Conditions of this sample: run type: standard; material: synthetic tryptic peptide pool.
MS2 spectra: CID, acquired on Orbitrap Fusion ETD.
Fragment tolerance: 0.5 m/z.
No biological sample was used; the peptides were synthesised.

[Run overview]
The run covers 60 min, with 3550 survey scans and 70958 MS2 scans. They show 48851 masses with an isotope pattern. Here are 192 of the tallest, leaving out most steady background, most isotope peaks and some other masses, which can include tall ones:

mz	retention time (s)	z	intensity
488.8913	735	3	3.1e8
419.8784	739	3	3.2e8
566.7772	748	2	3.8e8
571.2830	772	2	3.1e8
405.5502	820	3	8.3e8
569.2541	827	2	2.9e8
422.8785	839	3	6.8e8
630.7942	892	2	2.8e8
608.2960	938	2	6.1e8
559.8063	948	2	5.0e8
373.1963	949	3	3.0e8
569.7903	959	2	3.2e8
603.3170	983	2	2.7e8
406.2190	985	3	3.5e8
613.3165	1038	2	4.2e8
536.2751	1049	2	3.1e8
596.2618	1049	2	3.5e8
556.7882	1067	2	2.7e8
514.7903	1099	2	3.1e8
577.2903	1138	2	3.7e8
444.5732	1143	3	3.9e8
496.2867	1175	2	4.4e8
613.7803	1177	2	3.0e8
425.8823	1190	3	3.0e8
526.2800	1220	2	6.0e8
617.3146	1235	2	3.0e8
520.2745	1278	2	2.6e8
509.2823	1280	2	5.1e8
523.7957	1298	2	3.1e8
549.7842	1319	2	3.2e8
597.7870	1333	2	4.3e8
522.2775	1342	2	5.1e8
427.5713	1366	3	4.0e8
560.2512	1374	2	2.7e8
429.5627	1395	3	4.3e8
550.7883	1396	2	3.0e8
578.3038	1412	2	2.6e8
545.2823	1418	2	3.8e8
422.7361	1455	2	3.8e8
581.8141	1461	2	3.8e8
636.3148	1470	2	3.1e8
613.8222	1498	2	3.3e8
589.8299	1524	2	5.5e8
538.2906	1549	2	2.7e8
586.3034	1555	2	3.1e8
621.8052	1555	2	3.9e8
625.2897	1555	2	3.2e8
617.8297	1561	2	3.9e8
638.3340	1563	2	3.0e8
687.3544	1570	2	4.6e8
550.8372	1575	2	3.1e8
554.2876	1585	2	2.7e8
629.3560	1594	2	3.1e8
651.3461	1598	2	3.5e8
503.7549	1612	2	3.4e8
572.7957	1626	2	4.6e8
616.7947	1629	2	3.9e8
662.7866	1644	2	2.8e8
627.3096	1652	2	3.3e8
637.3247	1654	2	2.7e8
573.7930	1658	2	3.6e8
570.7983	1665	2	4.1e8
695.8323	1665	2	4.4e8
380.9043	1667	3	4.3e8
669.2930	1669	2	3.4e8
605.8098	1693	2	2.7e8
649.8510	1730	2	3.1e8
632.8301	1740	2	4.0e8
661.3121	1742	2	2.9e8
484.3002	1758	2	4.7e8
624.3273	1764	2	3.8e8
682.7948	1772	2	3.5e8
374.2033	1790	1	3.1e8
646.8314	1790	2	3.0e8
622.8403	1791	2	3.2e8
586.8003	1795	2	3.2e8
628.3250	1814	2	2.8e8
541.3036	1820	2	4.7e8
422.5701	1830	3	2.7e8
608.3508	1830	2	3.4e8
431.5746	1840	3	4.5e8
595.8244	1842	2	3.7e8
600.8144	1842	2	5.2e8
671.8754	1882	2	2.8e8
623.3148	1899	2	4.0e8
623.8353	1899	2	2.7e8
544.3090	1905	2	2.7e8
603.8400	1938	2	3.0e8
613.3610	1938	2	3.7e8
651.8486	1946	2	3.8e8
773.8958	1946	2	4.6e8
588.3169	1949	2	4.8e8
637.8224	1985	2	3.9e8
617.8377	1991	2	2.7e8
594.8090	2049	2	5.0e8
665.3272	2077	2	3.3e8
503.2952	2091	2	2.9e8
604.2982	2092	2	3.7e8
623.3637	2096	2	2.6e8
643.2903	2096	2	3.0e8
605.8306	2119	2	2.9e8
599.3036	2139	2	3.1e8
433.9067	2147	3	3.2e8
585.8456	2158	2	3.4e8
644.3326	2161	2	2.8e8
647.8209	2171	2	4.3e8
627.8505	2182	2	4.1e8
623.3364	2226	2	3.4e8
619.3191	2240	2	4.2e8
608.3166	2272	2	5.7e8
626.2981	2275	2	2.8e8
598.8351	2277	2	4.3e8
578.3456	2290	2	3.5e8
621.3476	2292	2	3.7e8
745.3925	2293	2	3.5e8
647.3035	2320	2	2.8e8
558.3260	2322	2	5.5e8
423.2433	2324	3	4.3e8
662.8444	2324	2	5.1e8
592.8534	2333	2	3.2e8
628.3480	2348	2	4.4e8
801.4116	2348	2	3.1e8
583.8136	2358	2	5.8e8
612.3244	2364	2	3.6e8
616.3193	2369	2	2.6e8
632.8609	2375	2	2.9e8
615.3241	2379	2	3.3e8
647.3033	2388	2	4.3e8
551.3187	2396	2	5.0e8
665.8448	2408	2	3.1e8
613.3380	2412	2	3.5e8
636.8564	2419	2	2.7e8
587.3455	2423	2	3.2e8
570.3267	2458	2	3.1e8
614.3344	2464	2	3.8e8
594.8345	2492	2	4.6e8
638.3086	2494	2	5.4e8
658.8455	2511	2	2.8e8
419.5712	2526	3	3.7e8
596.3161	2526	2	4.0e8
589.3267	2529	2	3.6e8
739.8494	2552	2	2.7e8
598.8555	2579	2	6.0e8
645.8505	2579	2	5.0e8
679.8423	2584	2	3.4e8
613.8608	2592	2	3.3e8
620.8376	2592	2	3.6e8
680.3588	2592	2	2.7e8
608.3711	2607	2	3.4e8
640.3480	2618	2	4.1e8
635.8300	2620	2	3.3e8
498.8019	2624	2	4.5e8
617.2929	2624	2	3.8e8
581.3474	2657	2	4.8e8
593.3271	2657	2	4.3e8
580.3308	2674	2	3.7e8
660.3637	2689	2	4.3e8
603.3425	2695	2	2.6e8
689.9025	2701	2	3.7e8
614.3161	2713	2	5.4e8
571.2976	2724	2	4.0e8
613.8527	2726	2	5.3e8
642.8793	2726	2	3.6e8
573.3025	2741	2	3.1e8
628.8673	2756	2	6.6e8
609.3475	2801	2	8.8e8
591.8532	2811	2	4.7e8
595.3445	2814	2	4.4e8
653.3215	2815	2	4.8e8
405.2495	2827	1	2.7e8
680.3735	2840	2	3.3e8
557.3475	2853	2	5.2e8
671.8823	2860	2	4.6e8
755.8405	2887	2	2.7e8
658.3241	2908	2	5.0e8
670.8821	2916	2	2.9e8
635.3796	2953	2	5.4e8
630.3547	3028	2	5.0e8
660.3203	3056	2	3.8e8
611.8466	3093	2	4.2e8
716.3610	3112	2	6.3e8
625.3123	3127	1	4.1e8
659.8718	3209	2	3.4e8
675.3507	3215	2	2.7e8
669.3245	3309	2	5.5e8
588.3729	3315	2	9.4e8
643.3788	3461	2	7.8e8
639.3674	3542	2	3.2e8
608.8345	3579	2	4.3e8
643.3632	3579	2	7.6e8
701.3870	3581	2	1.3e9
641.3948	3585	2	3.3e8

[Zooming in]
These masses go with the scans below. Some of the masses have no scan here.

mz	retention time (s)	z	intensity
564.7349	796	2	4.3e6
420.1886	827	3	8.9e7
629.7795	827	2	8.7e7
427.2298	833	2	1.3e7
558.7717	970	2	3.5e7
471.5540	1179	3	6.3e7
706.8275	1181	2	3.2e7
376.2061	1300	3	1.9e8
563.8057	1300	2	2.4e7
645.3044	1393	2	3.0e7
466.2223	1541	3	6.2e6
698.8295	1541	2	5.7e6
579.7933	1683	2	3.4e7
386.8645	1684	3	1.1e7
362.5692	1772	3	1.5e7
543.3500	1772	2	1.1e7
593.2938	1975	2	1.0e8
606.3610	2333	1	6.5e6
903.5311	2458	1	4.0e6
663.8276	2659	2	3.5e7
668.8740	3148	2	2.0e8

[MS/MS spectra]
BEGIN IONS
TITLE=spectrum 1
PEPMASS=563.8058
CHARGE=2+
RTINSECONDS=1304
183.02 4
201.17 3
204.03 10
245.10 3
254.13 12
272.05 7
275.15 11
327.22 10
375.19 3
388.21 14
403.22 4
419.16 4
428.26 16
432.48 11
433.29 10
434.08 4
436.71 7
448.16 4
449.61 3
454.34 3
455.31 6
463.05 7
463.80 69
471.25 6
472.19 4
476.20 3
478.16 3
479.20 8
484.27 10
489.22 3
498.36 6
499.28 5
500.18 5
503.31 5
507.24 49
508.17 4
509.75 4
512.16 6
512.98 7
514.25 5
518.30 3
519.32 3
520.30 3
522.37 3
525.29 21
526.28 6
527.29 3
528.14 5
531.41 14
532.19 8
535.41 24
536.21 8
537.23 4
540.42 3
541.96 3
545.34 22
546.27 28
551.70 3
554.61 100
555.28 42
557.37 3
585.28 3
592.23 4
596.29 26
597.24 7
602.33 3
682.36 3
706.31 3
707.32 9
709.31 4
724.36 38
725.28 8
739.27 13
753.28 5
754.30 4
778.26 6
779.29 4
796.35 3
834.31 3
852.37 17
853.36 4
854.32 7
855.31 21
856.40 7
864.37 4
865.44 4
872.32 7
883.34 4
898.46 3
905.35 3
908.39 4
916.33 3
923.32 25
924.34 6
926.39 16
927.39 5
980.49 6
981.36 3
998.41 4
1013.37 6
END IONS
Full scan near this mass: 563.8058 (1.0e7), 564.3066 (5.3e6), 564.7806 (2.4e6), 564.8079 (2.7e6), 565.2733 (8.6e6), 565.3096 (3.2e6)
Proposed peptide: LSAMQAHLAGK
Confidence: firm
Competing matches: none found
Ions assigned:
m/z 183.02: b2-18
m/z 204.03: y2
m/z 254.13: b3-18
m/z 272.05: b3
m/z 275.15: y3
m/z 375.19: a4
m/z 388.21: y4
m/z 403.22: b4
m/z 428.26: y8^2+
m/z 463.80: y9^2+
m/z 507.24: y10^2+
m/z 514.25: b5-17
m/z 525.29: y5
m/z 526.28: y5 iso1
m/z 554.61: precursor-18^2+
m/z 585.28: b6-17
m/z 596.29: y6
m/z 597.24: y6 iso1
m/z 602.33: b6
m/z 707.32: y7-17
m/z 724.36: y7
m/z 725.28: y7 iso1
m/z 739.27: b7
m/z 852.37: b8
m/z 853.36: b8 iso1
m/z 855.31: y8
m/z 856.40: y8 iso1
m/z 923.32: b9
m/z 924.34: b9 iso1
m/z 926.39: y9
m/z 927.39: y9 iso1
m/z 980.49: b10
m/z 981.36: b10 iso1
m/z 1013.37: y10

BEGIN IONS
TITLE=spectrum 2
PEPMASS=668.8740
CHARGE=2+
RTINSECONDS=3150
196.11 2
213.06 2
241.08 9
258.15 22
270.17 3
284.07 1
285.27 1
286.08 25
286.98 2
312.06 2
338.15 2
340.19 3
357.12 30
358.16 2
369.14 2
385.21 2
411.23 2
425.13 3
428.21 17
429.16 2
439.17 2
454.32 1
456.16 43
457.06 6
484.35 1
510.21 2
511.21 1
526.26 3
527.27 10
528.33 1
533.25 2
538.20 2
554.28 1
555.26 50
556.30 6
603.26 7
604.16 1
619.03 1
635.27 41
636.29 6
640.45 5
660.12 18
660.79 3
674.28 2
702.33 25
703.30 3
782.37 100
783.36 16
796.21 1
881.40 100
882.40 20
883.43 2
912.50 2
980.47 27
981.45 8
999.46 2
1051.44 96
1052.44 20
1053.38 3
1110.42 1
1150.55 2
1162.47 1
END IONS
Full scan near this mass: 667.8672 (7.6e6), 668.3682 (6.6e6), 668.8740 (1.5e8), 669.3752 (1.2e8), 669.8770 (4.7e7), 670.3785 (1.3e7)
Proposed peptide: WVAVVFPLSYR
Confidence: firm
Competing matches: none found
Ions assigned:
m/z 258.15: a2
m/z 286.08: b2
m/z 338.15: y2
m/z 357.12: b3
m/z 358.16: b3 iso1
m/z 425.13: y3
m/z 428.21: a4
m/z 456.16: b4
m/z 457.06: b4 iso1
m/z 526.26: y9^2+
m/z 527.27: a5
m/z 555.26: b5
m/z 556.30: b5 iso1
m/z 635.27: y5
m/z 636.29: y5 iso1
m/z 660.12: precursor-18^2+
m/z 702.33: b6
m/z 703.30: b6 iso1
m/z 782.37: y6
m/z 783.36: y6 iso1
m/z 881.40: y7
m/z 882.40: y7 iso1
m/z 912.50: b8
m/z 980.47: y8
m/z 999.46: b9
m/z 1051.44: y9
m/z 1052.44: y9 iso1
m/z 1150.55: y10

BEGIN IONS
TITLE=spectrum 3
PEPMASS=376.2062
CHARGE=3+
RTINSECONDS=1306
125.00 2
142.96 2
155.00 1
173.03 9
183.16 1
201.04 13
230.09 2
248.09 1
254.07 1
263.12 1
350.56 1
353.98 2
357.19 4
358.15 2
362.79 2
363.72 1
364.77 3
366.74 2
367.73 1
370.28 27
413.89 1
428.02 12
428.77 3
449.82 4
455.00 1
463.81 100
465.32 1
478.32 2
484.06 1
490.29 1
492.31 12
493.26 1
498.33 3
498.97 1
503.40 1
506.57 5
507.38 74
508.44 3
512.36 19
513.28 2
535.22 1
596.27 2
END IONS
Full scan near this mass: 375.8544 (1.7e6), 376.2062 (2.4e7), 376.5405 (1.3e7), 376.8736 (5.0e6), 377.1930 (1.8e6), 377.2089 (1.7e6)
Same neutral mass as scan 1, in a different charge state and at about the same time. Shared peaks include that scan's y8^2+, y9^2+ and y10^2+.
Proposed peptide: LSAMQAHLAGK
Confidence: firm
Competing matches: none found
Ions assigned:
m/z 173.03: a2
m/z 201.04: b2
m/z 362.79: y7^2+
m/z 428.02: y8^2+
m/z 463.81: y9^2+
m/z 498.33: y10-18^2+
m/z 507.38: y10^2+

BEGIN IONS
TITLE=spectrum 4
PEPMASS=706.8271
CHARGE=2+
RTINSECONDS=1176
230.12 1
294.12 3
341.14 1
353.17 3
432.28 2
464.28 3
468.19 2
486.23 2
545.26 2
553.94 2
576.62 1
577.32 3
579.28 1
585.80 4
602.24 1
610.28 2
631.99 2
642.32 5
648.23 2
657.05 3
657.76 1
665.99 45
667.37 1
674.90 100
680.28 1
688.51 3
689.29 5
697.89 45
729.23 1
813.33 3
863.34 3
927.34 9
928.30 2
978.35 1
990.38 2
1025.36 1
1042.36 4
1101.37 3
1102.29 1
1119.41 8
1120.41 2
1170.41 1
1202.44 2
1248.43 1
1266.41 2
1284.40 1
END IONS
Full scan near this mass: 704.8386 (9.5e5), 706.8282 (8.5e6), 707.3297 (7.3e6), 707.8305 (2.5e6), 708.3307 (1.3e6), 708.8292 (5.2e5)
Proposed peptide: ELQDNFSREM[Oxidation]K
Confidence: firm
Competing matches: none found
Ions assigned:
m/z 294.12: y2
m/z 353.17: b3-18
m/z 464.28: y7^2+
m/z 468.19: b4-18
m/z 585.80: y9^2+
m/z 642.32: y10^2+
m/z 697.89: precursor-18^2+
m/z 729.23: b6-18
m/z 813.33: y6
m/z 927.34: y7
m/z 928.30: y7 iso1
m/z 990.38: b8
m/z 1042.36: y8
m/z 1101.37: b9-18
m/z 1102.29: b9-18 iso1
m/z 1119.41: b9
m/z 1120.41: b9 iso1
m/z 1248.43: b10-18

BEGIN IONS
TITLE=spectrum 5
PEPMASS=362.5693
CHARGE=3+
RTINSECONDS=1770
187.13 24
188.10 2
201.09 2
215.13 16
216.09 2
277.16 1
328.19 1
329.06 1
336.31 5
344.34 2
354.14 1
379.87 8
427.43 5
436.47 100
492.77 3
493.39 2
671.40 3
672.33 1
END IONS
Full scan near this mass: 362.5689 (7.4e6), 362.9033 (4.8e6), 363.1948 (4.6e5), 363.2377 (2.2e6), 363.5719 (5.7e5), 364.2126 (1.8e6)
Proposed peptide: TLISPSVLKK
Confidence: good
Competing matches: none found
Ions assigned:
m/z 187.13: a2
m/z 215.13: b2
m/z 336.31: y6^2+
m/z 379.87: y7^2+
m/z 427.43: y8-18^2+
m/z 436.47: y8^2+
m/z 492.77: y9^2+
m/z 671.40: y6
m/z 672.33: y6 iso1

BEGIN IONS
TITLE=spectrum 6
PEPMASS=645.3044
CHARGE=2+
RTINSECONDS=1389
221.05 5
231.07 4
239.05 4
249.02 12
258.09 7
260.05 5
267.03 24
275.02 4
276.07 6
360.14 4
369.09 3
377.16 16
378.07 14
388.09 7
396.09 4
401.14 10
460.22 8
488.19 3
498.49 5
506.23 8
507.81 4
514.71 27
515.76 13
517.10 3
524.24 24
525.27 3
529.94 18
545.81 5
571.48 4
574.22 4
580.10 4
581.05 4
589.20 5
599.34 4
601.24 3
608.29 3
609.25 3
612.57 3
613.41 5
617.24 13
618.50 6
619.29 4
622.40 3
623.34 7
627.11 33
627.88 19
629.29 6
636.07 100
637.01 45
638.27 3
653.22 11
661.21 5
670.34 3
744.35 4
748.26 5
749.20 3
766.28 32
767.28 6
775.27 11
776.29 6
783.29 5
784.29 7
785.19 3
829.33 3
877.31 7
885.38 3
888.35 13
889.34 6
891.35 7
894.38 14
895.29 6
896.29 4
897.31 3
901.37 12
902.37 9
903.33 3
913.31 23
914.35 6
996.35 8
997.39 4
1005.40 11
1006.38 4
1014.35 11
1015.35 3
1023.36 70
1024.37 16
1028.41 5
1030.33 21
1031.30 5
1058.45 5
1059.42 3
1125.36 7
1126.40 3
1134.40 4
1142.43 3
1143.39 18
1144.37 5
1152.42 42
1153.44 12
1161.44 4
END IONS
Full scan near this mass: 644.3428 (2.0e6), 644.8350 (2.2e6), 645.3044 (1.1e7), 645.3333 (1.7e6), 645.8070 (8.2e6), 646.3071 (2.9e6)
Proposed peptide: HEEQELFTEK
Confidence: firm
Competing matches: none found
Ions assigned:
m/z 239.05: a2
m/z 249.02: b2-18
m/z 258.09: y2-18
m/z 267.03: b2
m/z 276.07: y2
m/z 360.14: y3-17
m/z 377.16: y3
m/z 396.09: b3
m/z 524.24: y4
m/z 525.27: y4 iso1
m/z 636.07: precursor-18^2+
m/z 653.22: b5
m/z 766.28: y6
m/z 767.28: y6 iso1
m/z 877.31: y7-17
m/z 894.38: y7
m/z 913.31: b7
m/z 914.35: b7 iso1
m/z 996.35: b8-18
m/z 1005.40: y8-18
m/z 1014.35: b8
m/z 1015.35: b8 iso1
m/z 1023.36: y8
m/z 1024.37: y8 iso1
m/z 1125.36: b9-18
m/z 1134.40: y9-18
m/z 1143.39: b9
m/z 1144.37: b9 iso1
m/z 1152.42: y9
m/z 1153.44: y9 iso1

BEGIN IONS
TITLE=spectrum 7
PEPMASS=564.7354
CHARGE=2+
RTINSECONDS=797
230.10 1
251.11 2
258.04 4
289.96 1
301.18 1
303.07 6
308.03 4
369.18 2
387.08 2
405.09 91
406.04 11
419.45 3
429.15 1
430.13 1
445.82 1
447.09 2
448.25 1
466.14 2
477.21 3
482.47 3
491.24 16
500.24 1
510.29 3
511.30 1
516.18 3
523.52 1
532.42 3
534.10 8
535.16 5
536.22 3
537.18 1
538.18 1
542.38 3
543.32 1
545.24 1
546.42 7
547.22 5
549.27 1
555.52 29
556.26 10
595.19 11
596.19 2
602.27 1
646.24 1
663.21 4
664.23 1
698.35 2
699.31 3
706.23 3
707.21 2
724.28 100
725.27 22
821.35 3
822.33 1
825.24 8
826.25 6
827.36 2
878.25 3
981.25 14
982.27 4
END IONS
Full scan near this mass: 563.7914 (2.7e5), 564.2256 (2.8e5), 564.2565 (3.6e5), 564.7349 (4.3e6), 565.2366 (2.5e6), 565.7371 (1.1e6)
Proposed peptide: IHSQEEPC[Carbamidomethyl]E
Confidence: firm
Competing matches: none found
Ions assigned:
m/z 308.03: y2
m/z 387.08: y3-18
m/z 405.09: y3
m/z 406.04: y3 iso1
m/z 466.14: b4
m/z 491.24: b8^2+
m/z 516.18: y4-18
m/z 534.10: y4
m/z 555.52: precursor-18^2+
m/z 595.19: b5
m/z 596.19: b5 iso1
m/z 663.21: y5
m/z 664.23: y5 iso1
m/z 706.23: b6-18
m/z 724.28: b6
m/z 725.27: b6 iso1
m/z 821.35: b7
m/z 822.33: b7 iso1
m/z 878.25: y7
m/z 981.25: b8
m/z 982.27: b8 iso1

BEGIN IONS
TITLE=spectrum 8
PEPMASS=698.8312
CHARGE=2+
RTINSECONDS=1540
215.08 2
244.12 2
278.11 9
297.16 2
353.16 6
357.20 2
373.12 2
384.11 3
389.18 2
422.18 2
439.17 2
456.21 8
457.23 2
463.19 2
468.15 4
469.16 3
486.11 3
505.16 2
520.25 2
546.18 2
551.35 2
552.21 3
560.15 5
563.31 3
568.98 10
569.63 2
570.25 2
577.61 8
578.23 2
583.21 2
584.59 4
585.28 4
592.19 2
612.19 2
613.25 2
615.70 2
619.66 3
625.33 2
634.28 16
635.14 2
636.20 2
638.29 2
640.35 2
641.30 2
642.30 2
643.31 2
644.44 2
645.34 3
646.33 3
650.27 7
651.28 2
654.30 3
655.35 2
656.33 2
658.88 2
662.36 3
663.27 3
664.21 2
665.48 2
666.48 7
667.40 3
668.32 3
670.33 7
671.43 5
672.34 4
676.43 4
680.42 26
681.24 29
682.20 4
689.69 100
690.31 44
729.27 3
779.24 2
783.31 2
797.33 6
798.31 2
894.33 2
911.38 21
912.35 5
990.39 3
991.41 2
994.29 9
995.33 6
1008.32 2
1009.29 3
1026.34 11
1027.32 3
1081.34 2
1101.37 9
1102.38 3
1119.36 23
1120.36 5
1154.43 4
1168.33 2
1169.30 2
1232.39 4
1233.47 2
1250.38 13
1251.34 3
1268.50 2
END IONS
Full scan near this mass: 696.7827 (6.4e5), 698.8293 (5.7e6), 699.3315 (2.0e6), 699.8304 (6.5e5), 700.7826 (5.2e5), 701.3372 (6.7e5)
Compared with scan 4, the neutral mass is about 15.99 Da lighter. Recurring here: scan 4's b8 and b9. Moved by the same mass, divided by the ion's charge: that scan's y2 to 278.11, y6 to 797.33, y7 to 911.38, y8 to 1026.34, y9^2+ to 577.61.
Proposed peptide: ELQDNFSREMK
Confidence: firm
Competing matches: none found
Ions assigned:
m/z 278.11: y2
m/z 353.16: b3-18
m/z 389.18: y3-18
m/z 468.15: b4-18
m/z 486.11: b4
m/z 563.31: y4
m/z 568.98: y9-18^2+
m/z 577.61: y9^2+
m/z 583.21: b5-17
m/z 634.28: y10^2+
m/z 650.27: y5
m/z 651.28: y5 iso1
m/z 689.69: precursor-18^2+
m/z 729.27: b6-18
m/z 797.33: y6
m/z 798.31: y6 iso1
m/z 894.33: y7-17
m/z 911.38: y7
m/z 912.35: y7 iso1
m/z 990.39: b8
m/z 991.41: b8 iso1
m/z 1008.32: y8-18
m/z 1026.34: y8
m/z 1027.32: y8 iso1
m/z 1101.37: b9-18
m/z 1119.36: b9
m/z 1120.36: b9 iso1
m/z 1154.43: y9
m/z 1232.39: b10-18
m/z 1250.38: b10
m/z 1251.34: b10 iso1

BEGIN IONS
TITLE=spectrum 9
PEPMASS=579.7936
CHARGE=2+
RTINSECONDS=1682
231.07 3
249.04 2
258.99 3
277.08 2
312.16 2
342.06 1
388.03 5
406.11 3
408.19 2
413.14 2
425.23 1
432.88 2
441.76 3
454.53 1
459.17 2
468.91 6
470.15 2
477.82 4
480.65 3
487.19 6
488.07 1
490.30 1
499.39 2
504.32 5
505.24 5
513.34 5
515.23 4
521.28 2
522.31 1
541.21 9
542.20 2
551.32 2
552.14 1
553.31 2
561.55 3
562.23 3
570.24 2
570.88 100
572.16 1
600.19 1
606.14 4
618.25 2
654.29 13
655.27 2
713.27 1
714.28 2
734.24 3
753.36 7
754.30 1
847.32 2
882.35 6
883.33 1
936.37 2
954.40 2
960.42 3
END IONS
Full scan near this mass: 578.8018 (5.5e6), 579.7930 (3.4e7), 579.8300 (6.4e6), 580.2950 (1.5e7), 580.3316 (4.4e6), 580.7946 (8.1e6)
Proposed peptide: EFEVLKAHAD
Confidence: firm
Competing matches: none found
Ions assigned:
m/z 249.04: a2
m/z 258.99: b2-18
m/z 388.03: b3-18
m/z 406.11: b3
m/z 413.14: y4
m/z 441.76: y8^2+
m/z 487.19: b4-18
m/z 488.07: b4-18 iso1
m/z 515.23: y9^2+
m/z 541.21: y5
m/z 542.20: y5 iso1
m/z 570.88: precursor-18^2+
m/z 654.29: y6
m/z 655.27: y6 iso1
m/z 753.36: y7
m/z 754.30: y7 iso1
m/z 882.35: y8
m/z 883.33: y8 iso1

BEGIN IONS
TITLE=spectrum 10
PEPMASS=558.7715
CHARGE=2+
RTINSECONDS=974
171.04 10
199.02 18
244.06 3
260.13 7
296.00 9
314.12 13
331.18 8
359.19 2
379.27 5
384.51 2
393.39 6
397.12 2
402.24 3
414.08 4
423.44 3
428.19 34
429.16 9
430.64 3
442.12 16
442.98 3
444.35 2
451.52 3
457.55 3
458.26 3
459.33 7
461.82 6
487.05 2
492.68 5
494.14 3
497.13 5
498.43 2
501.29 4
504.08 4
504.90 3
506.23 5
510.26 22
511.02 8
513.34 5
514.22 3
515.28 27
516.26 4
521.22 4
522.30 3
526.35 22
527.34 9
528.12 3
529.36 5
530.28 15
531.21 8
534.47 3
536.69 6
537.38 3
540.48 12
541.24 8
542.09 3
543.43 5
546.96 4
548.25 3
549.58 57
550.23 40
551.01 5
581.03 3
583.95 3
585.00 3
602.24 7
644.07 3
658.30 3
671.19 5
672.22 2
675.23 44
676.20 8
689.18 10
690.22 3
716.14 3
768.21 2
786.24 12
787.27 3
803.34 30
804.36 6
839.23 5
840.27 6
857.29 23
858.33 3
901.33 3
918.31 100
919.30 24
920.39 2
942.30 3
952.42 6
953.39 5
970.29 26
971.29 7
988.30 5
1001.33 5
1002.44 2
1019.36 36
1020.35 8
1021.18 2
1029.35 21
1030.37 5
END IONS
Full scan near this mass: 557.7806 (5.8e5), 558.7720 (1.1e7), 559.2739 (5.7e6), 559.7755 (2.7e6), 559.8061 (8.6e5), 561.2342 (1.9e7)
Proposed peptide: PTDQC[Carbamidomethyl]SPALK
Confidence: firm
Competing matches: none found
Ions assigned:
m/z 171.04: a2
m/z 199.02: b2
m/z 260.13: y2
m/z 296.00: b3-18
m/z 314.12: b3 or y3-17
m/z 331.18: y3
m/z 414.08: a4
m/z 428.19: y4
m/z 429.16: y4 iso1
m/z 442.12: b4
m/z 442.98: b4 iso1
m/z 510.26: y9^2+
m/z 515.28: y5
m/z 516.26: y5 iso1
m/z 549.58: precursor-18^2+
m/z 602.24: b5
m/z 658.30: y6-17
m/z 671.19: b6-18
m/z 675.23: y6
m/z 676.20: y6 iso1
m/z 689.18: b6
m/z 690.22: b6 iso1
m/z 768.21: b7-18
m/z 786.24: b7
m/z 787.27: b7 iso1
m/z 803.34: y7
m/z 804.36: y7 iso1
m/z 839.23: b8-18
m/z 840.27: b8-17
m/z 857.29: b8
m/z 858.33: b8 iso1
m/z 901.33: y8-17
m/z 918.31: y8
m/z 919.30: y8 iso1
m/z 952.42: b9-18
m/z 970.29: b9
m/z 971.29: b9 iso1
m/z 1019.36: y9
m/z 1020.35: y9 iso1

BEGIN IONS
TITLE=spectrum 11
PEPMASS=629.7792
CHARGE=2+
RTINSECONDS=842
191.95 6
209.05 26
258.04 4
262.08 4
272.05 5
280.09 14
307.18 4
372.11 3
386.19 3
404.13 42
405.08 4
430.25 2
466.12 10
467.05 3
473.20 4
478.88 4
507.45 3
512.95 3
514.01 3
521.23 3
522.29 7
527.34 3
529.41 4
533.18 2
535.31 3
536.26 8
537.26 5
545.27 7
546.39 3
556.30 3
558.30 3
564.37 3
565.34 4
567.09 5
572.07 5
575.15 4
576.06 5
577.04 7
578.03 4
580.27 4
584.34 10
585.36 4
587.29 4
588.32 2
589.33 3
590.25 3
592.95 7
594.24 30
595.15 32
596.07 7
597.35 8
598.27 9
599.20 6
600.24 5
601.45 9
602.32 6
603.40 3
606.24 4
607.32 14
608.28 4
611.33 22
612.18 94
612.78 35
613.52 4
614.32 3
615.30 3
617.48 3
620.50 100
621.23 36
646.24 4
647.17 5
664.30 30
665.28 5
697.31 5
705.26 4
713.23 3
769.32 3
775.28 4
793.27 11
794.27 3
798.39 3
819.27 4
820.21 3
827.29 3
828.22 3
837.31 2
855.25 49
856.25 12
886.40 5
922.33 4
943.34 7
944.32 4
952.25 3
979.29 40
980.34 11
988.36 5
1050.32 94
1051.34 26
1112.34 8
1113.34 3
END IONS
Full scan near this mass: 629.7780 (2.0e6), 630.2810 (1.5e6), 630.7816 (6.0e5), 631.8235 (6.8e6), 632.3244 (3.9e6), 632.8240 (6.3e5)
Proposed peptide: AHAGEEPYPC[Carbamidomethyl]K
Confidence: firm
Competing matches: none found
Ions assigned:
m/z 209.05: b2
m/z 262.08: b3-18
m/z 280.09: b3
m/z 307.18: y2
m/z 404.13: y3
m/z 405.08: y3 iso1
m/z 466.12: b5
m/z 467.05: b5 iso1
m/z 594.24: y10^2+
m/z 595.15: b6
m/z 596.07: b6 iso1
m/z 620.50: precursor-18^2+
m/z 647.17: y5-17
m/z 664.30: y5
m/z 665.28: y5 iso1
m/z 775.28: y6-18
m/z 793.27: y6
m/z 794.27: y6 iso1
m/z 837.31: b8-18
m/z 855.25: b8
m/z 856.25: b8 iso1
m/z 922.33: y7
m/z 952.25: b9
m/z 979.29: y8
m/z 980.34: y8 iso1
m/z 1050.32: y9
m/z 1051.34: y9 iso1
m/z 1112.34: b10
m/z 1113.34: b10 iso1

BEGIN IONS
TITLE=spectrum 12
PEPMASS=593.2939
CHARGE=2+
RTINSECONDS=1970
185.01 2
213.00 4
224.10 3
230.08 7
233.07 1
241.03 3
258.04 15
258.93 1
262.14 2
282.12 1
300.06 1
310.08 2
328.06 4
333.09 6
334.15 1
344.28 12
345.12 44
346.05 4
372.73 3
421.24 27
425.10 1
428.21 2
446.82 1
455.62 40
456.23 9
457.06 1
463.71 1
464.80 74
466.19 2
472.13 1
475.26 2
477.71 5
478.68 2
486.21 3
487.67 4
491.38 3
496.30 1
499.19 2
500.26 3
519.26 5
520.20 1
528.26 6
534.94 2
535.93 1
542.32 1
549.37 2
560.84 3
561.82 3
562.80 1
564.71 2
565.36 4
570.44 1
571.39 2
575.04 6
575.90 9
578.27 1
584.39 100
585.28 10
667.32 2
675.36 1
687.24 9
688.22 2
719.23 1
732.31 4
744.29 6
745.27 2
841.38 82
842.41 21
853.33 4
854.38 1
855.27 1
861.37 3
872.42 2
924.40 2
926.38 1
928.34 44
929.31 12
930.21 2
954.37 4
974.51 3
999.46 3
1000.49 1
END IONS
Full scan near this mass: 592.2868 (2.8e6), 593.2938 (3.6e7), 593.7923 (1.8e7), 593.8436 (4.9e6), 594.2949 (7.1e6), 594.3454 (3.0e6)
Proposed peptide: WASPGPAWASR
Confidence: firm
Competing matches: none found
Ions assigned:
m/z 230.08: a2
m/z 258.04: b2
m/z 328.06: b3-17
m/z 333.09: y3
m/z 344.28: y6^2+
m/z 345.12: b3
m/z 372.73: y7^2+
m/z 421.24: y8^2+
m/z 455.62: y9-18^2+
m/z 464.80: y9^2+
m/z 500.26: y10^2+
m/z 519.26: y4
m/z 520.20: y4 iso1
m/z 584.39: precursor-18^2+
m/z 687.24: y6
m/z 688.22: y6 iso1
m/z 744.29: y7
m/z 745.27: y7 iso1
m/z 841.38: y8
m/z 842.41: y8 iso1
m/z 853.33: b8
m/z 854.38: b8 iso1
m/z 928.34: y9
m/z 929.31: y9 iso1
m/z 999.46: y10
m/z 1000.49: y10 iso1

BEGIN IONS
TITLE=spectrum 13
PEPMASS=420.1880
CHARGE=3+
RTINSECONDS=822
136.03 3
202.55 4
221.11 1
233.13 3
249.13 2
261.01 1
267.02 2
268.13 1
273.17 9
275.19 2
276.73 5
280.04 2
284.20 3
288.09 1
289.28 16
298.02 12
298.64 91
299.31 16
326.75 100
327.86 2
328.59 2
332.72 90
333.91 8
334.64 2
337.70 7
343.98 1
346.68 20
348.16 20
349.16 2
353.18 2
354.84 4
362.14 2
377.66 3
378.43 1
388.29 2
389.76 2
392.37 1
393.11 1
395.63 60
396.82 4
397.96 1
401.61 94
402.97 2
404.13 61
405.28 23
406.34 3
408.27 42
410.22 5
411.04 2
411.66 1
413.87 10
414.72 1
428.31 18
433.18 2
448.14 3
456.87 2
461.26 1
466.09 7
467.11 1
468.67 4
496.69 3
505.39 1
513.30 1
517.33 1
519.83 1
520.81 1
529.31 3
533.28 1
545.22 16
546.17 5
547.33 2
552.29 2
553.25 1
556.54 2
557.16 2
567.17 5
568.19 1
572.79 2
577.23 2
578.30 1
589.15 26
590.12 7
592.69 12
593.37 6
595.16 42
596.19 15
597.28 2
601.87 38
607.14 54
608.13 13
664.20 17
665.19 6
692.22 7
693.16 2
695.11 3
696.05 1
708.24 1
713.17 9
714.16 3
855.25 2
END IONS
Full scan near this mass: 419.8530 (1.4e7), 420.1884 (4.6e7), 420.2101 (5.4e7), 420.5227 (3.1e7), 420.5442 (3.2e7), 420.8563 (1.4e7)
The same neutral mass as scan 11, at another charge and at about the same time. Shared peaks include scan 11's b5, b6, y3 and y5.
Proposed peptide: AHAGEEPYPC[Carbamidomethyl]K
Confidence: firm
Competing matches: none found
Ions assigned:
m/z 136.03: imm Y
m/z 289.28: b6-18^2+
m/z 298.02: b6^2+
m/z 332.72: y5^2+
m/z 346.68: b7^2+
m/z 404.13: y3
m/z 405.28: y3 iso1
m/z 428.31: b8^2+
m/z 448.14: b5-18
m/z 466.09: b5
m/z 467.11: b5 iso1
m/z 567.17: y4
m/z 568.19: y4 iso1
m/z 595.16: b6
m/z 596.19: b6 iso1
m/z 664.20: y5
m/z 665.19: y5 iso1
m/z 692.22: b7
m/z 693.16: b7 iso1

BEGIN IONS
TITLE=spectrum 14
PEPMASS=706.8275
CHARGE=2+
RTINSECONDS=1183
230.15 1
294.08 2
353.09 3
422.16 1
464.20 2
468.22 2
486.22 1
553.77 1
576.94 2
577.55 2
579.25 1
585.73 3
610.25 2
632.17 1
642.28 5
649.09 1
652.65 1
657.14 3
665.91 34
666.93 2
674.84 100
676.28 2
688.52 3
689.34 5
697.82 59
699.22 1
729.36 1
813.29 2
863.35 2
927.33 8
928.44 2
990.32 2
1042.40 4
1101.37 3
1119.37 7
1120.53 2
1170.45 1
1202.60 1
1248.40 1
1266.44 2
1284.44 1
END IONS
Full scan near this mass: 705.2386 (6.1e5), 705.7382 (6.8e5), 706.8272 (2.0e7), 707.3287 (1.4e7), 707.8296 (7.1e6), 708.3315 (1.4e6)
Same precursor as scan 4 and at about the same time. Recurring here: scan 4's b9, y2, y6, y7, y7^2+, y8, y9^2+ and y10^2+.
Proposed peptide: ELQDNFSREM[Oxidation]K
Confidence: firm
Competing matches: none found
Ions assigned:
m/z 294.08: y2
m/z 353.09: b3-18
m/z 464.20: y7^2+
m/z 468.22: b4-18
m/z 585.73: y9^2+
m/z 642.28: y10^2+
m/z 697.82: precursor-18^2+
m/z 813.29: y6
m/z 927.33: y7
m/z 928.44: y7 iso1
m/z 1042.40: y8
m/z 1101.37: b9-18
m/z 1119.37: b9
m/z 1120.53: b9 iso1
m/z 1248.40: b10-18

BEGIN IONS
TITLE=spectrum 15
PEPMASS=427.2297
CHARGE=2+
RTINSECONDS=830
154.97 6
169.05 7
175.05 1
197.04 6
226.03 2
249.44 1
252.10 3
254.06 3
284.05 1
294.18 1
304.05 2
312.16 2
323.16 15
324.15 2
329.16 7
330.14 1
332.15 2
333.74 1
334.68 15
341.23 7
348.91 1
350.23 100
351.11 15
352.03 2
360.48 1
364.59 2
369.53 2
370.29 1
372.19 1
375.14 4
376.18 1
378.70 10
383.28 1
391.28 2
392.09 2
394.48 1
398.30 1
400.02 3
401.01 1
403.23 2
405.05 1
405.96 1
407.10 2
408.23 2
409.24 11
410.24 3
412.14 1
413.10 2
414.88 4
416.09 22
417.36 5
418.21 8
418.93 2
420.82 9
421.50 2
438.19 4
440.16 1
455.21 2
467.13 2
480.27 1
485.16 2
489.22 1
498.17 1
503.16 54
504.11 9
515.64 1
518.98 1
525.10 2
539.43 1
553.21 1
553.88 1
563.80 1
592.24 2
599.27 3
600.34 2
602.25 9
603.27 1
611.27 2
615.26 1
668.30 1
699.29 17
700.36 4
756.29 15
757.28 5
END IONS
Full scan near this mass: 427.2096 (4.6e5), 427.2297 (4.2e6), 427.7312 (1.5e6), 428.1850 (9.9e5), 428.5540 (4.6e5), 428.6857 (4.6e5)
Proposed peptide: PGPVSSPGR
Confidence: firm
Competing matches: none found
Ions assigned:
m/z 154.97: b2
m/z 252.10: b3
m/z 312.16: y3-17
m/z 323.16: a4
m/z 329.16: y3
m/z 350.23: y7^2+
m/z 378.70: y8^2+
m/z 416.09: y4
m/z 418.21: precursor-18^2+
m/z 438.19: b5
m/z 503.16: y5
m/z 504.11: y5 iso1
m/z 602.25: y6
m/z 603.27: y6 iso1
m/z 699.29: y7
m/z 700.36: y7 iso1
m/z 756.29: y8
m/z 757.28: y8 iso1

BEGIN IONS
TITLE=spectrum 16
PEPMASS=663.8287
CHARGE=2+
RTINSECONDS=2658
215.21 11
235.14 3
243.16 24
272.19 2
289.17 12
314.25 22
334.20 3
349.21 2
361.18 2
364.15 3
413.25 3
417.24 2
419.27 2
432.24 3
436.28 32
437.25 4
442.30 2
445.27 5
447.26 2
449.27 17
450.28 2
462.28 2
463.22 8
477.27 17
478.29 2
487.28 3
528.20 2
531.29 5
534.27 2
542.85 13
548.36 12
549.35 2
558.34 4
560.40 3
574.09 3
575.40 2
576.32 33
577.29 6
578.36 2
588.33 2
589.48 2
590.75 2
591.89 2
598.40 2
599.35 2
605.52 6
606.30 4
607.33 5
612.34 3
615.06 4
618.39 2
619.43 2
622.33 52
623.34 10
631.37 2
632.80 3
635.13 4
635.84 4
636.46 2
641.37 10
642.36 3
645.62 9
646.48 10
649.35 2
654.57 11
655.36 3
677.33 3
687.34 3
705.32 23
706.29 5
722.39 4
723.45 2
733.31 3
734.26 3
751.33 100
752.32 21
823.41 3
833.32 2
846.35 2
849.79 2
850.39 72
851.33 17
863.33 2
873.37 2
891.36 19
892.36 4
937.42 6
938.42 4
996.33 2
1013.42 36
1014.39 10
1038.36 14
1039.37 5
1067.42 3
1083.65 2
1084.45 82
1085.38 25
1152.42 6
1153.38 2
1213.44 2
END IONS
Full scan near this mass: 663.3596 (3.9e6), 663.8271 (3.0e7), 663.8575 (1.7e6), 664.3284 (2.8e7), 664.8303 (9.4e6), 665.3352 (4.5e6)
Proposed peptide: LEAYVEWFNR
Confidence: firm
Competing matches: none found
Ions assigned:
m/z 215.21: a2
m/z 243.16: b2
m/z 272.19: y2-17
m/z 289.17: y2
m/z 314.25: b3
m/z 436.28: y3
m/z 437.25: y3 iso1
m/z 449.27: a4
m/z 477.27: b4
m/z 478.29: b4 iso1
m/z 542.85: y8^2+
m/z 558.34: b5-18
m/z 576.32: b5
m/z 577.29: b5 iso1
m/z 607.33: y9^2+
m/z 622.33: y4
m/z 623.34: y4 iso1
m/z 654.57: precursor-18^2+
m/z 677.33: a6
m/z 687.34: b6-18
m/z 705.32: b6
m/z 706.29: b6 iso1
m/z 733.31: y5-18
m/z 751.33: y5
m/z 752.32: y5 iso1
m/z 850.39: y6
m/z 851.33: y6 iso1
m/z 873.37: b7-18
m/z 891.36: b7
m/z 892.36: b7 iso1
m/z 1013.42: y7
m/z 1014.39: y7 iso1
m/z 1038.36: b8
m/z 1039.37: b8 iso1
m/z 1084.45: y8
m/z 1085.38: y8 iso1

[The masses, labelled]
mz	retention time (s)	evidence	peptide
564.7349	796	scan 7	IHSQEEPC[Carbamidomethyl]E
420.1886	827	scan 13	AHAGEEPYPC[Carbamidomethyl]K
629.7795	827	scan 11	AHAGEEPYPC[Carbamidomethyl]K
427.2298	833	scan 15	PGPVSSPGR
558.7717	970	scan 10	PTDQC[Carbamidomethyl]SPALK
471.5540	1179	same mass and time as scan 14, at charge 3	ELQDNFSREM[Oxidation]K
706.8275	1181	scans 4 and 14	ELQDNFSREM[Oxidation]K
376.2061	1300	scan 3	LSAMQAHLAGK
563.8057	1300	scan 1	LSAMQAHLAGK
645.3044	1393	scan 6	HEEQELFTEK
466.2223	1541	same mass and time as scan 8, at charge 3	ELQDNFSREMK
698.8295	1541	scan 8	ELQDNFSREMK
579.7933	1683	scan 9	EFEVLKAHAD
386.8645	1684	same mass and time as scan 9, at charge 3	EFEVLKAHAD
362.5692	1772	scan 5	TLISPSVLKK
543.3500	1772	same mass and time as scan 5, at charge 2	TLISPSVLKK
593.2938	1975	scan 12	WASPGPAWASR
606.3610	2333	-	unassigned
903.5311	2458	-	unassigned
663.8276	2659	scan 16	LEAYVEWFNR
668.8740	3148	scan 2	WVAVVFPLSYR